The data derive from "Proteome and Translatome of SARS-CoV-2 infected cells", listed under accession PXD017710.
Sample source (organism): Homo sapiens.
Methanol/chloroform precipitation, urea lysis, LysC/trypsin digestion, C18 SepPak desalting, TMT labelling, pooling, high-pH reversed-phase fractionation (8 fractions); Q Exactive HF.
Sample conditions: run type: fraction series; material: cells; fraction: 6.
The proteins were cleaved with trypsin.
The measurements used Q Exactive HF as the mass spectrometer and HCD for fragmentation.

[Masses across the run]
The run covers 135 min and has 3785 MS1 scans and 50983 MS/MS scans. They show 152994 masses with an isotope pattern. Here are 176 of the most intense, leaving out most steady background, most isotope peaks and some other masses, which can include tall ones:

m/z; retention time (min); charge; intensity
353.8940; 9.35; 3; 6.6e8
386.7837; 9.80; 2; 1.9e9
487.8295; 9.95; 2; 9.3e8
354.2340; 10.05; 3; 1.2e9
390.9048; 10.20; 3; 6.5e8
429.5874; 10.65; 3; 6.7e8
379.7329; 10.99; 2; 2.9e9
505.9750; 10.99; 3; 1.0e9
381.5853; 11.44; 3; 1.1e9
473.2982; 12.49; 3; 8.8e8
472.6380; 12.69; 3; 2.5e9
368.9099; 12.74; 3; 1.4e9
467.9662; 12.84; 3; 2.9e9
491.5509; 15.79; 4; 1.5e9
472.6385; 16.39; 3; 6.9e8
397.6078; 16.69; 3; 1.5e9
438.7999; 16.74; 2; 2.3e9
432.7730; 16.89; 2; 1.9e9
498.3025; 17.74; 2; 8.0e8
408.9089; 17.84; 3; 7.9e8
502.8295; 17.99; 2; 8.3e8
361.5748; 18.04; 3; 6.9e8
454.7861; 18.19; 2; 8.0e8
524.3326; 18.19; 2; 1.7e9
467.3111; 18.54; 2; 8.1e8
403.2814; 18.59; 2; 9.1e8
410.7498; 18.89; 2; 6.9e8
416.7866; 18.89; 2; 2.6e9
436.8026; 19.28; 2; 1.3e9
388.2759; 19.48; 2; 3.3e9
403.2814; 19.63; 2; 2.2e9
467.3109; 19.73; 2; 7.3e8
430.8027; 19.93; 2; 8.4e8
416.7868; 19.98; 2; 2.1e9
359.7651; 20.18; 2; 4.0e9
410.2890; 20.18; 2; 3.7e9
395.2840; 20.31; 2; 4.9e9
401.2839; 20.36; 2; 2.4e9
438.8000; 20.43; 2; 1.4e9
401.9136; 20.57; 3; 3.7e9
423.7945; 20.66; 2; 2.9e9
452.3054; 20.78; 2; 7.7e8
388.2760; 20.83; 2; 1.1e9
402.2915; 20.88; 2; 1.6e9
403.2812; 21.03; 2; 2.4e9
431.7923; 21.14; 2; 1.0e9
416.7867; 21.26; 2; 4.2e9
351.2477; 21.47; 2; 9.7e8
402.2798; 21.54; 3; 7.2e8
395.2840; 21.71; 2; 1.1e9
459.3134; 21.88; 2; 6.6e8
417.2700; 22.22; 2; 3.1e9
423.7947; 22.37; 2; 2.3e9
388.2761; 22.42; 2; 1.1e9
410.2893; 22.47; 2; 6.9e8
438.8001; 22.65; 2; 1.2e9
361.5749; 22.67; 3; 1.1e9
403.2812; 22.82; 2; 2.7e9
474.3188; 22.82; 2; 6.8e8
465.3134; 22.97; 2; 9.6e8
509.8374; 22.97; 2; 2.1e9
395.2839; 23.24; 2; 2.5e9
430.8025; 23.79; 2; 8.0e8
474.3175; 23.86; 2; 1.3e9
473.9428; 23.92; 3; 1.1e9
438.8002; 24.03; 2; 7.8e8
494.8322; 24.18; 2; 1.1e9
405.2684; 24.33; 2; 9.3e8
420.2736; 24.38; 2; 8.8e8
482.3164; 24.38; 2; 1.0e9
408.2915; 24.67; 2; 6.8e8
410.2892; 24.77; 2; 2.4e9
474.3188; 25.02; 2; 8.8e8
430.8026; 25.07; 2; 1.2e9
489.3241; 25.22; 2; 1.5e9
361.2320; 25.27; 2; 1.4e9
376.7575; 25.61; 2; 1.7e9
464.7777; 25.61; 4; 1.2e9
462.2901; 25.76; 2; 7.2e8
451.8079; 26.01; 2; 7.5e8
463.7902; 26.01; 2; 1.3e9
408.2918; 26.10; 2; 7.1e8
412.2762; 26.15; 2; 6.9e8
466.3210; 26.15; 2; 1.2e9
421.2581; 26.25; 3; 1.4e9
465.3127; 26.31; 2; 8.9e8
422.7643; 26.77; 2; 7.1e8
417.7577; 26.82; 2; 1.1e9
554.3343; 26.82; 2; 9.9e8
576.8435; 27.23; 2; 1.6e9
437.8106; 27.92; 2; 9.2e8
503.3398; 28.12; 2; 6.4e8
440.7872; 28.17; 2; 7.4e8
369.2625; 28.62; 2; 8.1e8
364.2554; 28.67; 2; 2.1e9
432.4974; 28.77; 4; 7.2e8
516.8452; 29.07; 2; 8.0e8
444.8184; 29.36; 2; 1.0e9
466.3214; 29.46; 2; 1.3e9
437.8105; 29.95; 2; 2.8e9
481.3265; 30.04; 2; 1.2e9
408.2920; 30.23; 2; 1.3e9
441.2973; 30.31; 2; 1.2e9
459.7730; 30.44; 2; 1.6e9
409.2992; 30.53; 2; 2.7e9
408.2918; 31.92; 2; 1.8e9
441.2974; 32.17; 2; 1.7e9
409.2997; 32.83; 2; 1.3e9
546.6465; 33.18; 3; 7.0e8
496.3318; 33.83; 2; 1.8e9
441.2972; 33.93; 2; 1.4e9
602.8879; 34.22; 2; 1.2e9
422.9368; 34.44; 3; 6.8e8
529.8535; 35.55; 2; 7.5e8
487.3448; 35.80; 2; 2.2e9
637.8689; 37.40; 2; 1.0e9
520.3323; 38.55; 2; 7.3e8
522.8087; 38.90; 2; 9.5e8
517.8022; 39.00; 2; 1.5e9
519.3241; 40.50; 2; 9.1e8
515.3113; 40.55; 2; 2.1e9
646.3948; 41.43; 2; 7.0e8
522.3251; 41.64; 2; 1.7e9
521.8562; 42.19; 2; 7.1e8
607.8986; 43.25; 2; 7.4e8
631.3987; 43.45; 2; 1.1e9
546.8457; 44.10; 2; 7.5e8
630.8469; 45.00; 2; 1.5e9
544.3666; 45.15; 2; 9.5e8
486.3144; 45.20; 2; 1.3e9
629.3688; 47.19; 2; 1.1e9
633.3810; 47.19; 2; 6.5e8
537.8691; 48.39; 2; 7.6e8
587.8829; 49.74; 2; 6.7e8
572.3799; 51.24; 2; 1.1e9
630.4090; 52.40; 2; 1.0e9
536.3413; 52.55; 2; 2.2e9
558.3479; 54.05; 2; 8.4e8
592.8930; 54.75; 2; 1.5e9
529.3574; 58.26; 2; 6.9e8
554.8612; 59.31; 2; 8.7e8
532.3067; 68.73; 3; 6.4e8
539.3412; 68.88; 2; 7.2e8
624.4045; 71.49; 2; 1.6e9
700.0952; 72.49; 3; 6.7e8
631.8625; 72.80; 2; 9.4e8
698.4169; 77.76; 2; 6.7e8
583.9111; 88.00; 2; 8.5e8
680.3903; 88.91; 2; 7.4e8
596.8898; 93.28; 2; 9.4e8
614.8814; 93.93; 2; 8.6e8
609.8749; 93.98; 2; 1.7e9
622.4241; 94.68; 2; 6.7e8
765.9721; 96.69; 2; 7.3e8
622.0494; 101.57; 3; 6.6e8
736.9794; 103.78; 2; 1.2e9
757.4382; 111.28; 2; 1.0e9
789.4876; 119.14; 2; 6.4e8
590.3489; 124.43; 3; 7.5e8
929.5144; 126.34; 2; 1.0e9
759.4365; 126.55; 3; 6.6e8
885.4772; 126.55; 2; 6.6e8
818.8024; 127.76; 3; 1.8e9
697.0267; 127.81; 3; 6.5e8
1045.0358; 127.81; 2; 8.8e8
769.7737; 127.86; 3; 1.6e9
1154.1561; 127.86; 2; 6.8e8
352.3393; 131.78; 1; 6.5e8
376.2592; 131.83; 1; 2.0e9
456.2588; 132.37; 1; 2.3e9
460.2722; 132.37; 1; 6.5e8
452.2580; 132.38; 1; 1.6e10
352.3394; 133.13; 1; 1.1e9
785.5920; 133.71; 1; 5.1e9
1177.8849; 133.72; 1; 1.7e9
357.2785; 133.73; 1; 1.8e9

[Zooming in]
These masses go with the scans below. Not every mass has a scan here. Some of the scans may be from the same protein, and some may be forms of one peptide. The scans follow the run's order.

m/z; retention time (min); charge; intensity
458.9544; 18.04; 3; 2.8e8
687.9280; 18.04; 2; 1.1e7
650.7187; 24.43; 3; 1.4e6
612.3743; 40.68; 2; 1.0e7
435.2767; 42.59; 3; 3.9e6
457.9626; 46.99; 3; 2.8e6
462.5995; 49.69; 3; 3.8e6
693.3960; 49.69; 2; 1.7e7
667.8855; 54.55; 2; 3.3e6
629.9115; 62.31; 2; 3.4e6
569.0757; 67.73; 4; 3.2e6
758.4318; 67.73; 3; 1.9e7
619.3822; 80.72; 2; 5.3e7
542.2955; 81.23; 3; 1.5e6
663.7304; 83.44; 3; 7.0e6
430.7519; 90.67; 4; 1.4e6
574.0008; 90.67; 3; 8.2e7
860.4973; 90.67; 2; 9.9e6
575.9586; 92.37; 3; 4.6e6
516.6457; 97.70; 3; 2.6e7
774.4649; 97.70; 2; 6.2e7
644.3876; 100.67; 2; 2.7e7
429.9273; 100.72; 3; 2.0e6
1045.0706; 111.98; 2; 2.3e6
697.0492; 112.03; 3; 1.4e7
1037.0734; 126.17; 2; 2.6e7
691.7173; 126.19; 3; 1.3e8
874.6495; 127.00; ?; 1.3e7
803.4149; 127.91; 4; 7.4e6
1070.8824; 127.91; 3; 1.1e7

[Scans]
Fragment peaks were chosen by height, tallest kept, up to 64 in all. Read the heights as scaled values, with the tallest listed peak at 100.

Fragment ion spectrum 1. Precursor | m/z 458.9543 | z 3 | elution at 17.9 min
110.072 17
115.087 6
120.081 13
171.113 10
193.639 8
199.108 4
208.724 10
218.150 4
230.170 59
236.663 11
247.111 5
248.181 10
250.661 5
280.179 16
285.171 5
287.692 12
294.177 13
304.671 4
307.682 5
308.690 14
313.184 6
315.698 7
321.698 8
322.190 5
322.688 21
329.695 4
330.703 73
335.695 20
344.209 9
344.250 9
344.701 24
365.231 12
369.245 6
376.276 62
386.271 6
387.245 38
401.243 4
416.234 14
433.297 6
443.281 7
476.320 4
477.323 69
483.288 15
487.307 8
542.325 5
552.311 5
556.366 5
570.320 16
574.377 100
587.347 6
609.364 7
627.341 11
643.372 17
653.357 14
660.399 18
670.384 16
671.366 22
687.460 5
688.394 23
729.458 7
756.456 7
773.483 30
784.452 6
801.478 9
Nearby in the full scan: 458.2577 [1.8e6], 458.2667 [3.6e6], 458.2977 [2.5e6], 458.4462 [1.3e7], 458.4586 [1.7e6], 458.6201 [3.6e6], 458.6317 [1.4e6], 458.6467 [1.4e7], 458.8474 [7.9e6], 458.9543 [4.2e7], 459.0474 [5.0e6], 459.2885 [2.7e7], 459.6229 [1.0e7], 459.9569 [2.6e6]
Interpreted peaks: int. PT-28 171.113 | b1^2+ 193.639 | int. PT 199.108 | cleaved tag 230.170 | b2^2+ 250.661 | b3-18^2+ 285.171 | y3^2+ 287.692 | b3^2+ 294.177 | b4-18^2+ 335.695 | b4^2+ 344.701 | y1 376.276 | b1 386.271 | b5^2+ 401.243 | y2 477.323 | b2-17 483.288 | y3-18 556.366 | b3-17 570.320 | y3 574.377 | b3 587.347 | a4 660.399 | b4-18 670.384 | b4-17 671.366 | y4 687.460 | b4 688.394 | a5 773.483 | b5-17 784.452 | b5 801.478
Matches: {"[TMT6plex]-RNSTIPTK[TMT6plex]": "99%"}
Protein: Heat shock 70 kDa protein 1A (HSPA1A, P0DMV8) (or a close relative)

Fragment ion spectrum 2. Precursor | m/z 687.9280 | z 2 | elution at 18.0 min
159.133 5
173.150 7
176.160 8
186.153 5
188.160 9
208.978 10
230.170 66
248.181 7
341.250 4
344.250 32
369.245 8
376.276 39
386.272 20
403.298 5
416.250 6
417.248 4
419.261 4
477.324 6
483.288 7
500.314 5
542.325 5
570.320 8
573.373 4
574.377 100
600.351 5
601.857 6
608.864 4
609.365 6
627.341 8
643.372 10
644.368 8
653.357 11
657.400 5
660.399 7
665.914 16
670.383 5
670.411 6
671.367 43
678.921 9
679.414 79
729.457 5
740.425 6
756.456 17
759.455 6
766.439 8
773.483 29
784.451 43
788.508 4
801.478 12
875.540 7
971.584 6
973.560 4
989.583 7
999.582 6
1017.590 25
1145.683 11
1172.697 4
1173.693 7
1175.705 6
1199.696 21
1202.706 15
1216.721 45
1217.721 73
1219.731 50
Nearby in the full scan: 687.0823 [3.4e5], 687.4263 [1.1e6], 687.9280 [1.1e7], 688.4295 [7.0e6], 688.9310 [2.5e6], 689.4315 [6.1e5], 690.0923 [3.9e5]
Same neutral mass as scan 1, at another charge and at about the same time. Recurring here: that scan's b1, b5, y1, y2 and y3.
Interpreted peaks: cleaved tag 230.170 | y1 376.276 | b1 386.272 | y2 477.324 | b2-17 483.288 | b2 500.314 | b3-17 570.320 | y3 574.377 | b4-18 670.383 | b4-17 671.367 | prec-18^2+ 678.921 | prec-17^2+ 679.414 | a5 773.483 | b5-17 784.451 | y5 788.508 | b5 801.478 | y6 875.540 | a7 971.584 | y7 989.583 | b7 999.582
Matches: {"[TMT6plex]-RNSTIPTK[TMT6plex]": "99%"}
Protein: Heat shock 70 kDa protein 1A (HSPA1A, P0DMV8) (or a close relative)

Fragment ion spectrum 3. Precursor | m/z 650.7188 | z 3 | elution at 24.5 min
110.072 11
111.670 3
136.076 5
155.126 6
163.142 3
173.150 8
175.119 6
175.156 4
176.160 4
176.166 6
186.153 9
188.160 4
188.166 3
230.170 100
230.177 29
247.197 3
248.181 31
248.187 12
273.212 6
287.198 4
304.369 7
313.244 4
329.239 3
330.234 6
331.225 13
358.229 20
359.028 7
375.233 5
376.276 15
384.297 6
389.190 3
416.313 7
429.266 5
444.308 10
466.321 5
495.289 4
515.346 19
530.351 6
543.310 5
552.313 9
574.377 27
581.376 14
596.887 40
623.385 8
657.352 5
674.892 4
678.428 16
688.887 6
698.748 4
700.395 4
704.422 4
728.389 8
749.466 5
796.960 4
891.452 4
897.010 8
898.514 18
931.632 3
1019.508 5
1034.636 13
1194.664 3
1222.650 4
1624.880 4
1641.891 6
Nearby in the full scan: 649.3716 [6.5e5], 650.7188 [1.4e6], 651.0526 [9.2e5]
Interpreted peaks: imm. Y 136.076 | cleaved tag 230.170 | a1 330.234 | b1 358.229 | y1 376.276 | b2 429.266 | y4^2+ 466.321 | y5^2+ 530.351 | b3 543.310 | y3 574.377 | b5 657.352 | b9^2+ 688.887 | a6 700.395 | y9^2+ 704.422 | b6 728.389 | y11^2+ 796.960 | b7 891.452 | y4 931.632 | b8 1019.508
Matches: {"[TMT6plex]-QANGGAYQK[TMT6plex]PTK[TMT6plex]": "99%"}
Protein: Syndecan-1 (SDC1, P18827)

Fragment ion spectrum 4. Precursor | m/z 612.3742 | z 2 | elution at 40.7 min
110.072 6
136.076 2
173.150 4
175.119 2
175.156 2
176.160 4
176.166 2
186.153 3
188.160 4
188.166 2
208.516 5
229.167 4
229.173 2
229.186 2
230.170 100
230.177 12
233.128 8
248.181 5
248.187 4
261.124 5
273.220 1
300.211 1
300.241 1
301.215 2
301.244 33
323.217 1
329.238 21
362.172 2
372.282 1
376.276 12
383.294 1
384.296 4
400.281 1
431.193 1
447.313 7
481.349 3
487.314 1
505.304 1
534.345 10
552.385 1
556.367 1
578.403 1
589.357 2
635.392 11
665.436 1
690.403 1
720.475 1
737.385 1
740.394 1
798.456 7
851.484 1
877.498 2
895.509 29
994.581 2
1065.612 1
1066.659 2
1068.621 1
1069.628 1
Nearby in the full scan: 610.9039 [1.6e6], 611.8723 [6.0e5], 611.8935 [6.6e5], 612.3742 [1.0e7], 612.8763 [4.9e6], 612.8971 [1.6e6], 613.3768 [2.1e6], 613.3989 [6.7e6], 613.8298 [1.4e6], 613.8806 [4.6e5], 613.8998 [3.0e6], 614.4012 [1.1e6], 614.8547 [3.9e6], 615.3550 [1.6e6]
Interpreted peaks: imm. Y 136.076 | cleaved tag 230.170 | a1 301.244 | b1 329.238 | int. PYT 362.172 | y1 376.276 | y2 447.313 | y3 534.345 | b3 589.357 | y4 635.392 | b4 690.403 | y5 798.456 | y6-18 877.498 | y6 895.509
Matches: {"[TMT6plex]-VPYTSAK[TMT6plex]": "99%"}
Protein: Cytosolic beta-glucosidase (GBA3, Q9H227)

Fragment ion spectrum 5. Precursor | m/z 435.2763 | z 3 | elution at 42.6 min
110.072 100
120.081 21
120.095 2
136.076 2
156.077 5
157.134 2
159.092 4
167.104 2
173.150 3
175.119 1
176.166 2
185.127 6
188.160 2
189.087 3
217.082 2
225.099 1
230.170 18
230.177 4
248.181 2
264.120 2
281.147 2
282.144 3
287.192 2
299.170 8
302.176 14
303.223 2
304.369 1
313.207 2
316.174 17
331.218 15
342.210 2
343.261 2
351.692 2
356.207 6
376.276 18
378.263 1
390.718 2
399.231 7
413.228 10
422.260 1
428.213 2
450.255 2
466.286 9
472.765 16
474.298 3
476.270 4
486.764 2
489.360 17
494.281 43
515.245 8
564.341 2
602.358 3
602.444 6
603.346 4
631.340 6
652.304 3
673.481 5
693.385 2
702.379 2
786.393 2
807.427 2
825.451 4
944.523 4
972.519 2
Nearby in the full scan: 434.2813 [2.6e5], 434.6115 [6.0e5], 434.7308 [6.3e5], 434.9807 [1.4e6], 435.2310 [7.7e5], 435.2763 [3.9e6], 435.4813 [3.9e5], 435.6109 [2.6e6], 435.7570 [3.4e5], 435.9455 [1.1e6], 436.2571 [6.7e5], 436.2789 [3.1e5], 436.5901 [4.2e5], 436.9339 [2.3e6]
Interpreted peaks: imm. H 110.072 | imm. Y 136.076 | int. AL-28 157.134 | int. AL 185.127 | cleaved tag 230.170 | a1 303.223 | b3^2+ 316.174 | b1 331.218 | b4^2+ 351.692 | y1 376.276 | b5-18^2+ 399.231 | a2 466.286 | b2-18 476.270 | y2 489.360 | b2 494.281 | y3 602.444 | a3 603.346 | b3 631.340 | y4 673.481 | b4 702.379
Matches: {"[TMT6plex]-TYHALLK[TMT6plex]": "99%"}
Protein: Pentatricopeptide repeat-containing protein 1, mitochondrial (PTCD1, O75127)

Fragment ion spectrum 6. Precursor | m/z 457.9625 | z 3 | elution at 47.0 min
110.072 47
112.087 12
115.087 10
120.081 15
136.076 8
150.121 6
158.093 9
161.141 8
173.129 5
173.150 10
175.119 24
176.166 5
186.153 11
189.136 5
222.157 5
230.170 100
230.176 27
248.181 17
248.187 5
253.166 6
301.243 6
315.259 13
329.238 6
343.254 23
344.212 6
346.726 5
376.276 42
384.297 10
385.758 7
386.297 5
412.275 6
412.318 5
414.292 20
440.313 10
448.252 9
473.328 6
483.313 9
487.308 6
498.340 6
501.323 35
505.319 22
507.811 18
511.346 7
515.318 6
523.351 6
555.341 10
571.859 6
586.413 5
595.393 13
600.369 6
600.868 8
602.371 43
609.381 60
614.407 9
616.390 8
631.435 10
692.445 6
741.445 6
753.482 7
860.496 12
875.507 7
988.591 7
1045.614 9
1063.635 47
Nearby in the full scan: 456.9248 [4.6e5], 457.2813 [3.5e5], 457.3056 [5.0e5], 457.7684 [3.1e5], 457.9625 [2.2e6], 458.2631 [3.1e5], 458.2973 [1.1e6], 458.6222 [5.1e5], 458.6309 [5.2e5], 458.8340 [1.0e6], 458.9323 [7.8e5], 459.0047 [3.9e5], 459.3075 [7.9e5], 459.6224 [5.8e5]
Interpreted peaks: imm. R-17 112.087 | cleaved tag 230.170 | y2^2+ 253.166 | a1 315.259 | b1 343.254 | y1 376.276 | b5^2+ 385.758 | a2 386.297 | b2 414.292 | a3 473.328 | b3-18 483.313 | y2-18 487.308 | b3 501.323 | y2 505.319 | y7^2+ 515.318 | a4 586.413 | y3 602.371 | b4 614.407 | y4-17 741.445 | b5-17 753.482
Matches: {"[TMT6plex]-LASLRPEK[TMT6plex]": "99%"}
Protein: Mucin-16 (MUC16, Q8WXI7)

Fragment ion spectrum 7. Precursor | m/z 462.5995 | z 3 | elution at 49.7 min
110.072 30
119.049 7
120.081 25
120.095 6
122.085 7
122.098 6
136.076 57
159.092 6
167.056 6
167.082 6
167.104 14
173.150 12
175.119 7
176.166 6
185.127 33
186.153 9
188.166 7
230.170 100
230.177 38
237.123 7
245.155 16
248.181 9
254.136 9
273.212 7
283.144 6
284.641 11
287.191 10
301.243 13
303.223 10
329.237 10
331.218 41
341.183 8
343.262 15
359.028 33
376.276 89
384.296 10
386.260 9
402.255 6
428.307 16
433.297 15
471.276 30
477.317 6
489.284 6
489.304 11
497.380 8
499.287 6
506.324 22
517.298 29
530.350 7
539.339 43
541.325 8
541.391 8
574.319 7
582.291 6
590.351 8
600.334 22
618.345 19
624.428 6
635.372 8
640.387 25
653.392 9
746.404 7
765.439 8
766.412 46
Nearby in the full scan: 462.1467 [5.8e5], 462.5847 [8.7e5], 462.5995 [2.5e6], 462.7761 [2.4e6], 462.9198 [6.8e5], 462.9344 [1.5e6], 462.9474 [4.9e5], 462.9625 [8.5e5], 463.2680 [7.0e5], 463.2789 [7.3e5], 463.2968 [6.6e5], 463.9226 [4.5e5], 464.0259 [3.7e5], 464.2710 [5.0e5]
Interpreted peaks: imm. Y 136.076 | imm. W 159.092 | cleaved tag 230.170 | a1 303.223 | b1 331.218 | y1 376.276 | a2 489.304 | b2-18 499.287 | b2 517.298 | y2 539.339 | a3 590.351 | b3-18 600.334 | b3 618.345 | y3 640.387 | b4 746.404
Matches: {"[TMT6plex]-TWTQTYK[TMT6plex]": "98%"}
Protein: DNA topoisomerase 2-alpha (TOP2A, P11388)

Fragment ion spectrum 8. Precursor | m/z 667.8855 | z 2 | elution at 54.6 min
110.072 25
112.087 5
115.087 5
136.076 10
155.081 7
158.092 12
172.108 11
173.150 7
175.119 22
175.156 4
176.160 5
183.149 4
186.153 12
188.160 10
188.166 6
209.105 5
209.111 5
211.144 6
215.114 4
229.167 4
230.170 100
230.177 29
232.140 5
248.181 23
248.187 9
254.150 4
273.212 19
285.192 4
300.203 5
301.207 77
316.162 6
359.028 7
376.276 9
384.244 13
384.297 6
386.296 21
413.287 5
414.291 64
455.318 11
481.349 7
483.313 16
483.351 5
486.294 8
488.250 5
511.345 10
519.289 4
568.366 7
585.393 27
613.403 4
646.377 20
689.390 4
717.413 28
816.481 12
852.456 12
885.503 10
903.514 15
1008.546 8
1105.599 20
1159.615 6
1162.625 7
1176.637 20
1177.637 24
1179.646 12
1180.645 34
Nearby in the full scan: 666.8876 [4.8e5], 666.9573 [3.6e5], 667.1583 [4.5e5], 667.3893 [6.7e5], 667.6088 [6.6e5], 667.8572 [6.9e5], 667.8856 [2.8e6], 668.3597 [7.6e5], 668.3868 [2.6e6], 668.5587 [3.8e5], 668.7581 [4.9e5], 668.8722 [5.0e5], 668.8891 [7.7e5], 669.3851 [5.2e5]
Interpreted peaks: imm. R-17 112.087 | imm. Y 136.076 | y1-17 158.092 | y1 175.119 | y2-17 215.114 | cleaved tag 230.170 | y2 232.140 | y3-17 316.162 | b2 384.244 | a3 455.318 | b3 483.313 | y5 519.289 | b4 646.377 | y7 689.390 | b5 717.413 | b6 816.481 | y8 852.456 | b7-18 885.503 | b7 903.514 | y10 1008.546
Matches: {"[TMT6plex]-PGVYAVSVTGR": "99%"}
Protein: Transcription elongation factor SPT4 (SUPT4H1, P63272)

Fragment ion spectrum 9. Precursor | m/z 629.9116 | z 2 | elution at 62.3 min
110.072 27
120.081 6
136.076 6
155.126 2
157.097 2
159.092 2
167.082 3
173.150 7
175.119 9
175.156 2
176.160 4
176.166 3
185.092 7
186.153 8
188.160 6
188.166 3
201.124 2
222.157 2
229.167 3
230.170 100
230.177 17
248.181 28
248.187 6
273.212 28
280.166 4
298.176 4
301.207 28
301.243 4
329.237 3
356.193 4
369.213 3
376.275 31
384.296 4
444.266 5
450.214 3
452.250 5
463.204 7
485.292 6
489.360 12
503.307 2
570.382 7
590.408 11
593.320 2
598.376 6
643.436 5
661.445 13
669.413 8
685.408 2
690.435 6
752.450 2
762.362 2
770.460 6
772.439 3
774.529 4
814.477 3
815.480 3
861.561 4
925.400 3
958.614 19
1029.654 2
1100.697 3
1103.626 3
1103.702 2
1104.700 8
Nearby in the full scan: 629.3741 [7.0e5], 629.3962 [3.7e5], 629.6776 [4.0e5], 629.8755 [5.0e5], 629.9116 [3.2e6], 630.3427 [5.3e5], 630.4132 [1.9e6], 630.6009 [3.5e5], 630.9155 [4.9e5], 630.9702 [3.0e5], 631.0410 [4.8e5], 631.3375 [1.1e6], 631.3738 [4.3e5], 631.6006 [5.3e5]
Interpreted peaks: cleaved tag 230.170 | a1 273.212 | int. PSI-18 280.166 | int. PSI 298.176 | b1 301.207 | int. PSIA 369.213 | y1 376.275 | b3 485.292 | y2 489.360 | a4 570.382 | y3 590.408 | b4 598.376 | y4-18 643.436 | y4 661.445 | b5 669.413 | b6-18 752.450 | b6 770.460 | y5 774.529 | y6 861.561 | y7 958.614
Matches: {"[TMT6plex]-APSIATIK[TMT6plex]": "85%", "[TMT6plex]-APSLATLK[TMT6plex]": "15%"}
Mass alone cannot separate the I and L versions.
Protein: Rapamycin-insensitive companion of mTOR (RICTOR, Q6R327) (or a close relative)

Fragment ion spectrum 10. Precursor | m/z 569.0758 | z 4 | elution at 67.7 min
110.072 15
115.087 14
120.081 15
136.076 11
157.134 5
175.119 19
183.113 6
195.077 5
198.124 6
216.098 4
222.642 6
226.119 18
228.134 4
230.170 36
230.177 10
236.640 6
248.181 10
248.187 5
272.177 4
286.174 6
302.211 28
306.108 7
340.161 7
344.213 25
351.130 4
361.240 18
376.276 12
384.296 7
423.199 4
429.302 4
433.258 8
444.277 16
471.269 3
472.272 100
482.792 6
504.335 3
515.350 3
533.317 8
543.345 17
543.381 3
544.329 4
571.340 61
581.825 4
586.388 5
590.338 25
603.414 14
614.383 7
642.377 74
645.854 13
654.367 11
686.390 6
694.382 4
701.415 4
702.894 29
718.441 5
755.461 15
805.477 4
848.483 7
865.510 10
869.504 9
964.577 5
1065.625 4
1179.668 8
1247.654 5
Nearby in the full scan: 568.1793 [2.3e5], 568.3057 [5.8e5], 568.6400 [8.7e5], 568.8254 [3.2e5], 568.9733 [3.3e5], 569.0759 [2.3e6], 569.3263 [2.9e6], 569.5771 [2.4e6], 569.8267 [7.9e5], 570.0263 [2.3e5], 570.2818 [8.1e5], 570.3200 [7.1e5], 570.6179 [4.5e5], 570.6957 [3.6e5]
Interpreted peaks: imm. F 120.081 | y1 175.119 | int. PQ-28 198.124 | int. NT 216.098 | int. PQ 226.119 | int. QV 228.134 | cleaved tag 230.170 | y3^2+ 302.211 | int. NPQ 340.161 | b1 344.213 | int. AK[TMT6plex] 429.302 | y5^2+ 433.258 | a2 444.277 | b2 472.272 | y6^2+ 482.792 | y2-17 515.350 | y7^2+ 533.317 | a3 543.345 | int. DAK[TMT6plex] 544.329 | b3 571.340 | y8-17^2+ 581.825 | y3-17 586.388 | y8^2+ 590.338 | y3 603.414 | a4 614.383 | b4 642.377 | y9-17^2+ 645.854 | y9^2+ 654.367 | y10-17^2+ 694.382 | y4-17 701.415 | y10^2+ 702.894 | y4 718.441 | b5 755.461 | y5-17 848.483 | y5 865.510 | b6 869.504 | y6 964.577 | y7 1065.625 | y8 1179.668
Matches: {"[TMT6plex]-NQVALNPQNTVFDAK[TMT6plex]R": "99%"}
Protein: Heat shock 70 kDa protein 1A (HSPA1A, P0DMV8)

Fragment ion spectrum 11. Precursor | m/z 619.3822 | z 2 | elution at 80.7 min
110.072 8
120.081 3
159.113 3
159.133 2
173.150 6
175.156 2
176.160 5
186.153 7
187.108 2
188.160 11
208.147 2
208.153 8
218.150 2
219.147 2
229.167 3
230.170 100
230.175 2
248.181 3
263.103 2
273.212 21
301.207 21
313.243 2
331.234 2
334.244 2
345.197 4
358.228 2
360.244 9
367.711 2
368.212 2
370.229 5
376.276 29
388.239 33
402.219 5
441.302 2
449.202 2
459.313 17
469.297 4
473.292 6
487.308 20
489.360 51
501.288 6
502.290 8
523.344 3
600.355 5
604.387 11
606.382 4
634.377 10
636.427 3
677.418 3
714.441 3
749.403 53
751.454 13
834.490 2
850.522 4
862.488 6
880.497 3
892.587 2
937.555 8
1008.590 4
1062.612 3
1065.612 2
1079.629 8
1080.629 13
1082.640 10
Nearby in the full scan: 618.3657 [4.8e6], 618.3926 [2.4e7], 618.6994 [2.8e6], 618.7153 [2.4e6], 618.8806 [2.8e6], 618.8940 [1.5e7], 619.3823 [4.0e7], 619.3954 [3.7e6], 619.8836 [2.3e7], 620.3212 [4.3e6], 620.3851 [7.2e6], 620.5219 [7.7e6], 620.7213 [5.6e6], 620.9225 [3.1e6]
Interpreted peaks: imm. F 120.081 | int. SV-28 159.113 | int. SV 187.108 | cleaved tag 230.170 | int. FD 263.103 | a1 273.212 | b1 301.207 | a2 360.244 | b2-18 370.229 | y1 376.276 | b2 388.239 | int. SVFD 449.202 | a3 459.313 | b3-18 469.297 | b3 487.308 | y2 489.360 | y3 604.387 | a4 606.382 | b4 634.377 | b5 749.403 | y4 751.454 | a6 834.490 | y5 850.522 | b6 862.488 | y6 937.555
Matches: {"[TMT6plex]-ASVFDLK[TMT6plex]": "99%"}
Protein: Solute carrier family 67 member A1 (SLC67A1, Q96BI1)

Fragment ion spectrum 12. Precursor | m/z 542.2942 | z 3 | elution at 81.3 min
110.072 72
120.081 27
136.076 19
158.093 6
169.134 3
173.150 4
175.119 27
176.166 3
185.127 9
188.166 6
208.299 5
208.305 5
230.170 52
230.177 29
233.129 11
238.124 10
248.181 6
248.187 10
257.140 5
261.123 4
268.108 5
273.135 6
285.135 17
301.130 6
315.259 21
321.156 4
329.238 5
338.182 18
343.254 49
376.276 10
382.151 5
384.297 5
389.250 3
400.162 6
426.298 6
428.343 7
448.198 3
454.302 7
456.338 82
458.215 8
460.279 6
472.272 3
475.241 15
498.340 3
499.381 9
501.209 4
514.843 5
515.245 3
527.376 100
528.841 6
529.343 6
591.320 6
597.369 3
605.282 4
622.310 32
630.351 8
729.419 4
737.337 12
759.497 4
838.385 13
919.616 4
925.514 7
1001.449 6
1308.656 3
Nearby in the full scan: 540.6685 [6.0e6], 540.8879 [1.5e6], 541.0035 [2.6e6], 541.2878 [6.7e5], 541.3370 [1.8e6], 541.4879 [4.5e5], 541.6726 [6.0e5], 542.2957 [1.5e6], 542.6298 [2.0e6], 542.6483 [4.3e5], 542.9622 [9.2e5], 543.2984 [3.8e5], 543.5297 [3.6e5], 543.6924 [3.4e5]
Interpreted peaks: imm. H 110.072 | imm. F 120.081 | imm. Y 136.076 | y1-17 158.093 | y1 175.119 | int. LA 185.127 | cleaved tag 230.170 | int. PY-28 233.129 | y3^2+ 238.124 | int. FH-28 257.140 | int. PY 261.123 | int. HY-28 273.135 | int. FH 285.135 | int. HY 301.130 | a1 315.259 | y2-17 321.156 | y2 338.182 | b1 343.254 | int. DFH 400.162 | a2 428.343 | int. FHY 448.198 | b2 456.338 | y3-17 458.215 | y3 475.241 | a3 499.381 | int. TDFH 501.209 | b3 527.376 | y4-17 605.282 | y4 622.310 | y5 737.337 | y6 838.385 | y7 1001.449
Matches: {"[TMT6plex]-ILAPYTDFHYR": "99%"}
Protein: Rapamycin-insensitive companion of mTOR (RICTOR, Q6R327)

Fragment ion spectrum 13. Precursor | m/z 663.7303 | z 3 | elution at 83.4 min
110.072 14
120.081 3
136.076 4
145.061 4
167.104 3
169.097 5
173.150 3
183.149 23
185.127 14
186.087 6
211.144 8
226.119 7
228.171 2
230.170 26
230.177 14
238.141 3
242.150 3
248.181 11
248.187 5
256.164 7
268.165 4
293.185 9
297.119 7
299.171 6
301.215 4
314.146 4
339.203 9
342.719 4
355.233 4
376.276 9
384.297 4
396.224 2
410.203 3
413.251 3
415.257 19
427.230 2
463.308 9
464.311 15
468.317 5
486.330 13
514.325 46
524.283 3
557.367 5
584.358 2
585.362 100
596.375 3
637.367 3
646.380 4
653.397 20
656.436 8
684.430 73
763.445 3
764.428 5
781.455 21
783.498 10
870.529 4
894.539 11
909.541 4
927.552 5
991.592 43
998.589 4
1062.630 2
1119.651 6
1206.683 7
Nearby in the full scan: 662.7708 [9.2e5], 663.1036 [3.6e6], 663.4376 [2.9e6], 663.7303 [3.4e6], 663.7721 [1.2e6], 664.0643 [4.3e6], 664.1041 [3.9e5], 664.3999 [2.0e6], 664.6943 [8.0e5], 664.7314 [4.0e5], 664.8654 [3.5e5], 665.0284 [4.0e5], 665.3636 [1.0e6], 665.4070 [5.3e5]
Interpreted peaks: none
Matches: no confident match

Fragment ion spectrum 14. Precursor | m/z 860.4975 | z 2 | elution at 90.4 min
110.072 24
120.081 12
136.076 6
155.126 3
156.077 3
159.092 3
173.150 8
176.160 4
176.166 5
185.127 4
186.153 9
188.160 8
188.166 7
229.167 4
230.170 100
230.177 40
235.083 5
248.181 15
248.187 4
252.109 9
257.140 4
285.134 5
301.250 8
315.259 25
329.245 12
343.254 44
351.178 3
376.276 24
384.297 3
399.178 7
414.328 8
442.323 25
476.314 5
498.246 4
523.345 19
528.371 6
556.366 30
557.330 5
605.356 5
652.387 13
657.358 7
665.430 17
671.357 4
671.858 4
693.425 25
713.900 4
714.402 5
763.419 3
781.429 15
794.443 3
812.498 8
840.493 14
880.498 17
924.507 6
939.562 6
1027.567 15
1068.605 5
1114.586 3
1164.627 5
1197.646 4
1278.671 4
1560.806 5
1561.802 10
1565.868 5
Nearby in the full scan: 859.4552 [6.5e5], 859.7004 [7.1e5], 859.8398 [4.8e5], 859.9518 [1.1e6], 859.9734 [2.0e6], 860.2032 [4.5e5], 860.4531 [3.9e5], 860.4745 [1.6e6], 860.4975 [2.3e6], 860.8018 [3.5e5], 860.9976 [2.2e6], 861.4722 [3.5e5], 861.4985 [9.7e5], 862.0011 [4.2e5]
Interpreted peaks: imm. H 110.072 | imm. F 120.081 | cleaved tag 230.170 | int. NH 252.109 | int. HF-28 257.140 | int. HF 285.134 | a1 315.259 | b1 343.254 | int. VNH 351.178 | y1 376.276 | int. NHF 399.178 | a2 414.328 | b2 442.323 | int. VNHF 498.246 | y2 523.345 | a3 528.371 | b3 556.366 | y3 652.387 | a4 665.430 | b4 693.425 | y4-18 763.419 | y4 781.429 | a5 812.498 | b5 840.493 | y5 880.498 | b6 939.562 | y6 1027.567 | b7 1068.605 | y7 1164.627 | b8 1197.646 | y8 1278.671
Matches: {"[TMT6plex]-LVNHFVEEFK[TMT6plex]": "99%"}
Protein: Heat shock 70 kDa protein 1A (HSPA1A, P0DMV8)

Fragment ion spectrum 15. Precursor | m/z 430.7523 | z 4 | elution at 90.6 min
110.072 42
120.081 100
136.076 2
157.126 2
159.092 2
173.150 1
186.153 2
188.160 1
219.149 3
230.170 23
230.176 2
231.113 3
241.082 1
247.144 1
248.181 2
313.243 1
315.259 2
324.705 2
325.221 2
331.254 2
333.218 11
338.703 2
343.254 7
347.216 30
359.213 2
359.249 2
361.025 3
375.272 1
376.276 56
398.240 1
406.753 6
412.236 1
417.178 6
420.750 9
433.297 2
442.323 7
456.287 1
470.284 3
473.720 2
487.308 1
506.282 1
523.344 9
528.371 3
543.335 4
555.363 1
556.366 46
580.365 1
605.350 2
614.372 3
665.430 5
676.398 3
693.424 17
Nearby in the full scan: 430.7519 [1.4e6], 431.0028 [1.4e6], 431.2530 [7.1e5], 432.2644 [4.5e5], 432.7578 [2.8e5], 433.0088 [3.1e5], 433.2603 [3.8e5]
Same neutral mass as scan 14, in a different charge state and at about the same time. The peaks in common include that scan's b1, b2, b3, b4, y1 and y2.
Interpreted peaks: imm. H 110.072 | imm. F 120.081 | int. FV-28 219.149 | cleaved tag 230.170 | int. FV 247.144 | a1 315.259 | b4-17^2+ 338.703 | b1 343.254 | b4^2+ 347.216 | y1-17 359.249 | y1 376.276 | b5-17^2+ 412.236 | b5^2+ 420.750 | b2 442.323 | b6^2+ 470.284 | y2 523.344 | a3 528.371 | b3 556.366 | a4 665.430 | b4-17 676.398 | b4 693.424
Matches: {"[TMT6plex]-LVNHFVEEFK[TMT6plex]": "99%"}
Protein: Heat shock 70 kDa protein 1A (HSPA1A, P0DMV8)

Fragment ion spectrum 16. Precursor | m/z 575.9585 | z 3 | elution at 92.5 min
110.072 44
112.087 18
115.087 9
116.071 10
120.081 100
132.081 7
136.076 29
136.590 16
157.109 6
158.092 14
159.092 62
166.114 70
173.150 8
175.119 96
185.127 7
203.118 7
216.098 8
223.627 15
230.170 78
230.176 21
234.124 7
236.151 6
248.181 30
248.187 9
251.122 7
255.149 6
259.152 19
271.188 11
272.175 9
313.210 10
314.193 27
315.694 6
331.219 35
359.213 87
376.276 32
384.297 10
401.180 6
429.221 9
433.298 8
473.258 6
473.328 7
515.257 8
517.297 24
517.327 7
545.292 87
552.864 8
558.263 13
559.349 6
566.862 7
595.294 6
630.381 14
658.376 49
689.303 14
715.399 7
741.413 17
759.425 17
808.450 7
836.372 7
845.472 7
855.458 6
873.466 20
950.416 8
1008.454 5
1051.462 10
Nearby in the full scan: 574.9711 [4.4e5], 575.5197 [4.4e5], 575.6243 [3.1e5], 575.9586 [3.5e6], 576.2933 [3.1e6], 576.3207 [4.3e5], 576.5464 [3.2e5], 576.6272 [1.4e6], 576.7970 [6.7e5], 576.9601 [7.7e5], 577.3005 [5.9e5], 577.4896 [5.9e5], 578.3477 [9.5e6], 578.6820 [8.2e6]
Interpreted peaks: imm. R-17 112.087 | imm. F 120.081 | y1-18 157.109 | y1-17 158.092 | imm. W 159.092 | y2^2+ 166.114 | y1 175.119 | int. TN 216.098 | y3^2+ 223.627 | cleaved tag 230.170 | y2-18 313.210 | y2-17 314.193 | y2 331.219 | b1 359.213 | int. EDR 401.180 | y3-17 429.221 | a2 517.297 | b2 545.292 | y4-17 558.263 | a3 630.381 | b3 658.376 | y5-17 689.303 | b4-18 741.413 | b4 759.425 | y6-17 836.372 | a5 845.472 | b5-18 855.458 | b5 873.466 | y7-17 950.416 | y8-17 1051.462
Matches: {"[TMT6plex]-EWLTNFMEDRR": "99%"}
Protein: DNA topoisomerase 2-alpha (TOP2A, P11388) (or a close relative)

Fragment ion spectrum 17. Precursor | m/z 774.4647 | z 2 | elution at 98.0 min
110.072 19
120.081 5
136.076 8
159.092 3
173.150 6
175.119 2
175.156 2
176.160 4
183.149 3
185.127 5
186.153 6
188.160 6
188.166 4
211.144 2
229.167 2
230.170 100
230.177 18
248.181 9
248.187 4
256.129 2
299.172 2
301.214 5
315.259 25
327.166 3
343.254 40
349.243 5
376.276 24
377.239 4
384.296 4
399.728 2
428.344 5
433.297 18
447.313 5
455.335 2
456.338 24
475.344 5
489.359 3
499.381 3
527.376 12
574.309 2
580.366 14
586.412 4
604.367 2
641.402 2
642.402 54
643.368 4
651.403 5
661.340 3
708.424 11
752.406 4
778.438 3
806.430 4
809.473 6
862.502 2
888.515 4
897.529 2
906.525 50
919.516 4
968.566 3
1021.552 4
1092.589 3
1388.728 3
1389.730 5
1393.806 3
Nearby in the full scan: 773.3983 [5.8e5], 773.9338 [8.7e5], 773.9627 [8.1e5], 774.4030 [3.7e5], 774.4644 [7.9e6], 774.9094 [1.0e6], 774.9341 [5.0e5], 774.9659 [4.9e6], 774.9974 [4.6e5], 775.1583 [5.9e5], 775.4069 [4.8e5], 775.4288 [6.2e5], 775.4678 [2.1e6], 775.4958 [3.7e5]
Interpreted peaks: imm. F 120.081 | int. LA 185.127 | cleaved tag 230.170 | int. PTG 256.129 | a1 315.259 | int. PTGA 327.166 | b1 343.254 | y1 376.276 | a2 428.344 | y2 433.297 | b2 456.338 | a3 499.381 | b3 527.376 | y3 580.366 | b4 642.402 | y4 651.403 | y5 708.424 | y6 809.473 | y7-18 888.515 | b7 897.529 | y7 906.525 | b8 968.566 | y8 1021.552 | y9 1092.589
Matches: {"[TMT6plex]-LLADPTGAFGK[TMT6plex]": "99%"}
Protein: Peroxiredoxin-5, mitochondrial (PRDX5, P30044)

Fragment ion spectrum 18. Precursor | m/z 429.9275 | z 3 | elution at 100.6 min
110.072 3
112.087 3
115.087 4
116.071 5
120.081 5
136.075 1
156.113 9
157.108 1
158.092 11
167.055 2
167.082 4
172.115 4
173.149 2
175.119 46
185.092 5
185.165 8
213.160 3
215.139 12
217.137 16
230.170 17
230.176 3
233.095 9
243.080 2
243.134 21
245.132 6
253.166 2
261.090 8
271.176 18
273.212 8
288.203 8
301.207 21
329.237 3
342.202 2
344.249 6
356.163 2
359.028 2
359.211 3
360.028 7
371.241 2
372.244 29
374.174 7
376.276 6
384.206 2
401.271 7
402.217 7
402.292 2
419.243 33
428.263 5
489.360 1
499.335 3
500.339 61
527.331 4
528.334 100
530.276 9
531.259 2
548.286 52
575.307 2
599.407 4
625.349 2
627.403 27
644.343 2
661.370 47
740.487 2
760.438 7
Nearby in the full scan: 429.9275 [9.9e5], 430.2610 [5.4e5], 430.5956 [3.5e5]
Interpreted peaks: imm. R-17 112.087 | y1-18 157.108 | y1-17 158.092 | y1 175.119 | int. VL-28 185.165 | int. VL 213.160 | int. LE-28 215.139 | int. MI-28 217.137 | cleaved tag 230.170 | int. EM-28 233.095 | int. EM-18 243.080 | int. LE 243.134 | int. MI 245.132 | int. EM 261.090 | y2-17 271.176 | a1 273.212 | y2 288.203 | b1 301.207 | int. VLE 342.202 | a2 344.249 | int. LEM-18 356.163 | b2 372.244 | int. LEM 374.174 | a3 401.271 | y3-17 402.217 | y3 419.243 | a4 500.339 | b4 528.334 | y4-18 530.276 | y4-17 531.259 | y4 548.286 | a5 599.407 | b5 627.403 | y5-17 644.343 | y5 661.370 | b6 740.487 | y6 760.438
Matches: {"[TMT6plex]-AAGVVLEMIR": "99%"}
Protein: RuvB-like 2 (RUVBL2, Q9Y230)

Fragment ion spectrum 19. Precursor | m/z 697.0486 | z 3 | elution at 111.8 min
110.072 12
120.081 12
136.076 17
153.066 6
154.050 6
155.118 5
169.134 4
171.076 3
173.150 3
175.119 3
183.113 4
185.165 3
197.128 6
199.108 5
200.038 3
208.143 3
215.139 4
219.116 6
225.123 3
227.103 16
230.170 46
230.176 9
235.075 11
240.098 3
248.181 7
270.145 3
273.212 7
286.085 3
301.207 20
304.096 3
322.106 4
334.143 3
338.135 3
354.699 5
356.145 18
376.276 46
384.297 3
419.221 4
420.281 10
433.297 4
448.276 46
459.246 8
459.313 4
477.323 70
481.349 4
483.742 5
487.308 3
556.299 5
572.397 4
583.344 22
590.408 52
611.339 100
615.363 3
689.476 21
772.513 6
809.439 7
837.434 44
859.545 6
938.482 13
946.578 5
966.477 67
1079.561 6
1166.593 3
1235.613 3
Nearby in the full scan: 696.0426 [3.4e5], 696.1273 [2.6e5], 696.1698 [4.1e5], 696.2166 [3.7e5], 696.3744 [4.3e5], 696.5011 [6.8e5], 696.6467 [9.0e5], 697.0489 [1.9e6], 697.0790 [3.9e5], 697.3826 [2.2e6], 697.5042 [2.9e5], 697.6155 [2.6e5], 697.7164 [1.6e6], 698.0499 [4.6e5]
Interpreted peaks: imm. F 120.081 | imm. Y 136.076 | int. LT-18 197.128 | int. PE-28 199.108 | int. LT 215.139 | int. PE 227.103 | cleaved tag 230.170 | int. SM[Oxidation] 235.075 | a1 273.212 | b1 301.207 | int. SSM[Oxidation]-18 304.096 | int. SSM[Oxidation] 322.106 | int. SM[Oxidation]V 334.143 | int. PEE-18 338.135 | int. PEE 356.145 | y1 376.276 | a2 420.281 | b2 448.276 | y2-18 459.313 | y2 477.323 | y3-18 572.397 | a3 583.344 | y3 590.408 | b3 611.339 | y4 689.476 | y5-64 772.513 | a5 809.439 | b5 837.434 | y6-64 859.545 | a6 938.482 | y7-64 946.578 | b6 966.477 | b7 1079.561 | b8 1166.593 | b9-18 1235.613
Matches: {"[TMT6plex]-AFYPEEISSM[Oxidation]VLTK[TMT6plex]": "99%"}
Protein: Heat shock 70 kDa protein 1A (HSPA1A, P0DMV8) (or a close relative)

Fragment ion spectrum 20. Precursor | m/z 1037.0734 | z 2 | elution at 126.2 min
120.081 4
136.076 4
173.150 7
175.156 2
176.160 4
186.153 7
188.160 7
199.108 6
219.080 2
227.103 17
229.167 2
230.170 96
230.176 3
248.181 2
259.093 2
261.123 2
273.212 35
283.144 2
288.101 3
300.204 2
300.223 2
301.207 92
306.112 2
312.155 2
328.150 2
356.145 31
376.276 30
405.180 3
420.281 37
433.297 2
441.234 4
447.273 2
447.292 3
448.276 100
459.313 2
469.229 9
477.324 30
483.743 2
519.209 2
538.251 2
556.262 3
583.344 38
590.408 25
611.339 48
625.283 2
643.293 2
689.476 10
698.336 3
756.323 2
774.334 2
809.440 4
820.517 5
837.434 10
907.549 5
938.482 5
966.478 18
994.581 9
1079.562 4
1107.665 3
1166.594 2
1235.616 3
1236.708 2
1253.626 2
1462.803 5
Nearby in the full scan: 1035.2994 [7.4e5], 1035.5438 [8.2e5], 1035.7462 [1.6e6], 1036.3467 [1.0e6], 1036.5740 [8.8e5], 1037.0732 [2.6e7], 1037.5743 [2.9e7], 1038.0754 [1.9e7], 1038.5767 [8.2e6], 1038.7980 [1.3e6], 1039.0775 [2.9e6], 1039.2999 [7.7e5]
Relative to scan 19, this peptide measures about 15.99 Da lighter. The peaks in common include scan 19's b5, b6, b7, b8, y1, y2, y3 and y4.
Interpreted peaks: imm. F 120.081 | imm. Y 136.076 | int. PE-28 199.108 | int. SM 219.080 | int. PE 227.103 | cleaved tag 230.170 | int. EE 259.093 | int. YP 261.123 | a1 273.212 | int. SSM-18 288.101 | b1 301.207 | int. SSM 306.112 | int. PEE 356.145 | y1 376.276 | int. SSMV 405.180 | a2 420.281 | b2 448.276 | y2-18 459.313 | int. PEEI 469.229 | y2 477.324 | int. YPEE 519.209 | int. PEEIS 556.262 | a3 583.344 | y3 590.408 | b3 611.339 | int. PEEISS 643.293 | y4 689.476 | a5 809.440 | y5 820.517 | b5 837.434 | y6 907.549 | a6 938.482 | b6 966.478 | y7 994.581 | b7 1079.562 | y8 1107.665 | b8 1166.594 | b9-18 1235.616 | y9 1236.708 | b9 1253.626 | y11 1462.803
Matches: {"[TMT6plex]-AFYPEEISSMVLTK[TMT6plex]": "99%"}
Protein: Heat shock 70 kDa protein 1A (HSPA1A, P0DMV8) (or a close relative)

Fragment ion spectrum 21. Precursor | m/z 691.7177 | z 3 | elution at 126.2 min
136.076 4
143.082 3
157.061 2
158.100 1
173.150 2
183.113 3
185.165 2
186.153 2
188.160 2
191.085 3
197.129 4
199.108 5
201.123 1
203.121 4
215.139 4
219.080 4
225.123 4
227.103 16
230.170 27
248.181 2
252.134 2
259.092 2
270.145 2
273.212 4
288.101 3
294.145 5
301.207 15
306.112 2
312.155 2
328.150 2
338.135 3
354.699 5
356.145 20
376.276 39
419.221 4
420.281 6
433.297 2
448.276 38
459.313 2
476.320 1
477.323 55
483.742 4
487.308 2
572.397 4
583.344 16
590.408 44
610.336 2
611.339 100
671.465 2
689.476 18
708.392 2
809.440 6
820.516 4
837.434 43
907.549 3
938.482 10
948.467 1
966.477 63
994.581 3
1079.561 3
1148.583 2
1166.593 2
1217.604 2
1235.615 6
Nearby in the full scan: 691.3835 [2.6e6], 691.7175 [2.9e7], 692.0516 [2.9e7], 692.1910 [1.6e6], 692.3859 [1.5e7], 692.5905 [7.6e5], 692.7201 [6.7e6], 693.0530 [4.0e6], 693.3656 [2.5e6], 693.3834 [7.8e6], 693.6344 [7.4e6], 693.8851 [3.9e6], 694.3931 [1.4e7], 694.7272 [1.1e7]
The same neutral mass as scan 20, at another charge and at about the same time. The peaks in common include scan 20's b8, y1, y2, y3, y4, y5, y6 and y7.
Interpreted peaks: imm. Y 136.076 | int. IS-18 183.113 | int. SM-28 191.085 | int. LT-18 197.129 | int. PE-28 199.108 | int. IS 201.123 | int. LT 215.139 | int. SM 219.080 | int. PE 227.103 | cleaved tag 230.170 | int. EE 259.092 | a1 273.212 | int. SSM-18 288.101 | b1 301.207 | int. SSM 306.112 | int. PEE-18 338.135 | int. PEE 356.145 | y1 376.276 | a2 420.281 | b2 448.276 | y2-18 459.313 | y2 477.323 | y3-18 572.397 | a3 583.344 | y3 590.408 | b3 611.339 | y4-18 671.465 | y4 689.476 | b4 708.392 | a5 809.440 | y5 820.516 | b5 837.434 | y6 907.549 | a6 938.482 | b6-18 948.467 | b6 966.477 | y7 994.581 | b7 1079.561 | b8-18 1148.583 | b8 1166.593 | b9-18 1235.615
Matches: {"[TMT6plex]-AFYPEEISSMVLTK[TMT6plex]": "99%"}
Protein: Heat shock 70 kDa protein 1A (HSPA1A, P0DMV8) (or a close relative)

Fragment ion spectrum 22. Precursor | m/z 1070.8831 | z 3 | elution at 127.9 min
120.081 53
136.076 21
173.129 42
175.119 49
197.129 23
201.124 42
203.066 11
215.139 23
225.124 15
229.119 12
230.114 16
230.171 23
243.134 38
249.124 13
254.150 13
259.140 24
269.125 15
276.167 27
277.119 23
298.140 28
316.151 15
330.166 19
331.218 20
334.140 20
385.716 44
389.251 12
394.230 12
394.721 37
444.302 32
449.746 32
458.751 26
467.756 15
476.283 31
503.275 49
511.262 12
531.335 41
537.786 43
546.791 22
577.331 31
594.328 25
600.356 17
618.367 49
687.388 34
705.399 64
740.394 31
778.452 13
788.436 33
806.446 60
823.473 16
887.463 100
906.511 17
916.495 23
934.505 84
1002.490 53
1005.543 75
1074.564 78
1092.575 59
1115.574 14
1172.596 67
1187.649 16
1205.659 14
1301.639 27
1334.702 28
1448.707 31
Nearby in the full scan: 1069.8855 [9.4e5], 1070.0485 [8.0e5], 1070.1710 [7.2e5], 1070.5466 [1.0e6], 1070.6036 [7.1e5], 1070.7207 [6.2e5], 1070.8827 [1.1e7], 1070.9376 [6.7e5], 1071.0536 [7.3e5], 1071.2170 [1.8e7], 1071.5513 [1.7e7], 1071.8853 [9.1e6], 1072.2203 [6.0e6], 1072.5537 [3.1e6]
Interpreted peaks: imm. F 120.081 | imm. Y 136.076 | int. LS-28 173.129 | y1 175.119 | int. IT-18 197.129 | int. LS 201.124 | int. DS 203.066 | int. IT 215.139 | int. LE-18 225.124 | int. ID 229.119 | int. TQ 230.114 | cleaved tag 230.171 | int. LE 243.134 | int. FE-28 249.124 | y2-17 259.140 | y2 276.167 | int. FE 277.119 | int. IDS-18 298.140 | int. IDS 316.151 | int. SLE 330.166 | b1 331.218 | int. FEG 334.140 | y3 389.251 | b2 444.302 | y4 476.283 | b3 531.335 | y5 577.331 | b4-18 600.356 | b4 618.367 | b5-18 687.388 | b5 705.399 | y6 740.394 | a6 778.452 | b6-18 788.436 | b6 806.446 | y7 887.463 | a7 906.511 | b7-18 916.495 | b7 934.505 | y8 1002.490 | b8 1005.543 | b9-18 1074.564 | b9 1092.575 | y9 1115.574 | y10 1172.596 | b10-18 1187.649 | b10 1205.659 | y11 1301.639 | b11 1334.702 | y12 1448.707
Matches: {"[TMT6plex]-TLSSSTQASLEIDSLFEGIDFYTSITR": "99%"}
Protein: Heat shock 70 kDa protein 1A (HSPA1A, P0DMV8)

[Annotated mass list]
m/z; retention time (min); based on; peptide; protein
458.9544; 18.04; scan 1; [TMT6plex]-RNSTIPTK[TMT6plex]; HSPA1A (or a close relative)
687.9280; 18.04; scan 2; [TMT6plex]-RNSTIPTK[TMT6plex]; HSPA1A (or a close relative)
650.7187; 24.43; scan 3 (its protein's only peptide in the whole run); [TMT6plex]-QANGGAYQK[TMT6plex]PTK[TMT6plex]; SDC1 (rests on one peptide)
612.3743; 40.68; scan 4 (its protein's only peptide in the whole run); [TMT6plex]-VPYTSAK[TMT6plex]; GBA3 (rests on one peptide)
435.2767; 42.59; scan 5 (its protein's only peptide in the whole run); [TMT6plex]-TYHALLK[TMT6plex]; PTCD1 (rests on one peptide)
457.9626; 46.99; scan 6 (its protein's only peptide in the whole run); [TMT6plex]-LASLRPEK[TMT6plex]; MUC16 (rests on one peptide)
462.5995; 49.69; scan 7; [TMT6plex]-TWTQTYK[TMT6plex]; TOP2A
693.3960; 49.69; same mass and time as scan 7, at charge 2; [TMT6plex]-TWTQTYK[TMT6plex]; TOP2A
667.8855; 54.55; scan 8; [TMT6plex]-PGVYAVSVTGR; SUPT4H1
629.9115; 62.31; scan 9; [TMT6plex]-APSIATIK[TMT6plex]; RICTOR (or a close relative)
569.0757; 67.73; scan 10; [TMT6plex]-NQVALNPQNTVFDAK[TMT6plex]R; HSPA1A
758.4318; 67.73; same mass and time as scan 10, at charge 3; [TMT6plex]-NQVALNPQNTVFDAK[TMT6plex]R; HSPA1A
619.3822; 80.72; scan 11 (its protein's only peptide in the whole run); [TMT6plex]-ASVFDLK[TMT6plex]; SLC67A1 (rests on one peptide)
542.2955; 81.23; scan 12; [TMT6plex]-ILAPYTDFHYR; RICTOR
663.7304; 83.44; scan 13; not assigned; -
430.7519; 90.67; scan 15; [TMT6plex]-LVNHFVEEFK[TMT6plex]; HSPA1A
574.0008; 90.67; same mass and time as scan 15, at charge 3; [TMT6plex]-LVNHFVEEFK[TMT6plex]; HSPA1A
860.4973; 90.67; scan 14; [TMT6plex]-LVNHFVEEFK[TMT6plex]; HSPA1A
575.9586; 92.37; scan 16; [TMT6plex]-EWLTNFMEDRR; TOP2A (or a close relative)
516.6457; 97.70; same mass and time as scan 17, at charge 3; [TMT6plex]-LLADPTGAFGK[TMT6plex]; PRDX5
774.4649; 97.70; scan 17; [TMT6plex]-LLADPTGAFGK[TMT6plex]; PRDX5
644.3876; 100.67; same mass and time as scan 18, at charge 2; [TMT6plex]-AAGVVLEMIR; RUVBL2
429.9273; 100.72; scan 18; [TMT6plex]-AAGVVLEMIR; RUVBL2
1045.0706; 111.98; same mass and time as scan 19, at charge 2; [TMT6plex]-AFYPEEISSM[Oxidation]VLTK[TMT6plex]; HSPA1A (or a close relative)
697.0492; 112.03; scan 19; [TMT6plex]-AFYPEEISSM[Oxidation]VLTK[TMT6plex]; HSPA1A (or a close relative)
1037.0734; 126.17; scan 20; [TMT6plex]-AFYPEEISSMVLTK[TMT6plex]; HSPA1A (or a close relative)
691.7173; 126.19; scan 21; [TMT6plex]-AFYPEEISSMVLTK[TMT6plex]; HSPA1A (or a close relative)
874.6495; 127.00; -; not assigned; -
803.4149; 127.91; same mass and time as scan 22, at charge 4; [TMT6plex]-TLSSSTQASLEIDSLFEGIDFYTSITR; HSPA1A
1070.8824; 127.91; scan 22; [TMT6plex]-TLSSSTQASLEIDSLFEGIDFYTSITR; HSPA1A

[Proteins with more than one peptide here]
- Scans 1, 2, 10, 14, 15, 19, 20, 21 and 22: 5 peptides of Heat shock 70 kDa protein 1A (HSPA1A, P0DMV8). These scans cover residues 57-72, 113-126, 237-246, 273-299 and 416-423 of its 641 residues. 2 of the peptides could also come from a close relative.
- Scans 7 and 16: 2 peptides of DNA topoisomerase 2-alpha (TOP2A, P11388). These scans cover residues 663-673 and 930-936 of its 1531 residues. 1 of the peptides could also come from a close relative.
- Scans 9 and 12: 2 peptides of Rapamycin-insensitive companion of mTOR (RICTOR, Q6R327). These scans cover residues 253-263 and 1305-1312 of its 1708 residues. 1 of the peptides could also come from a close relative.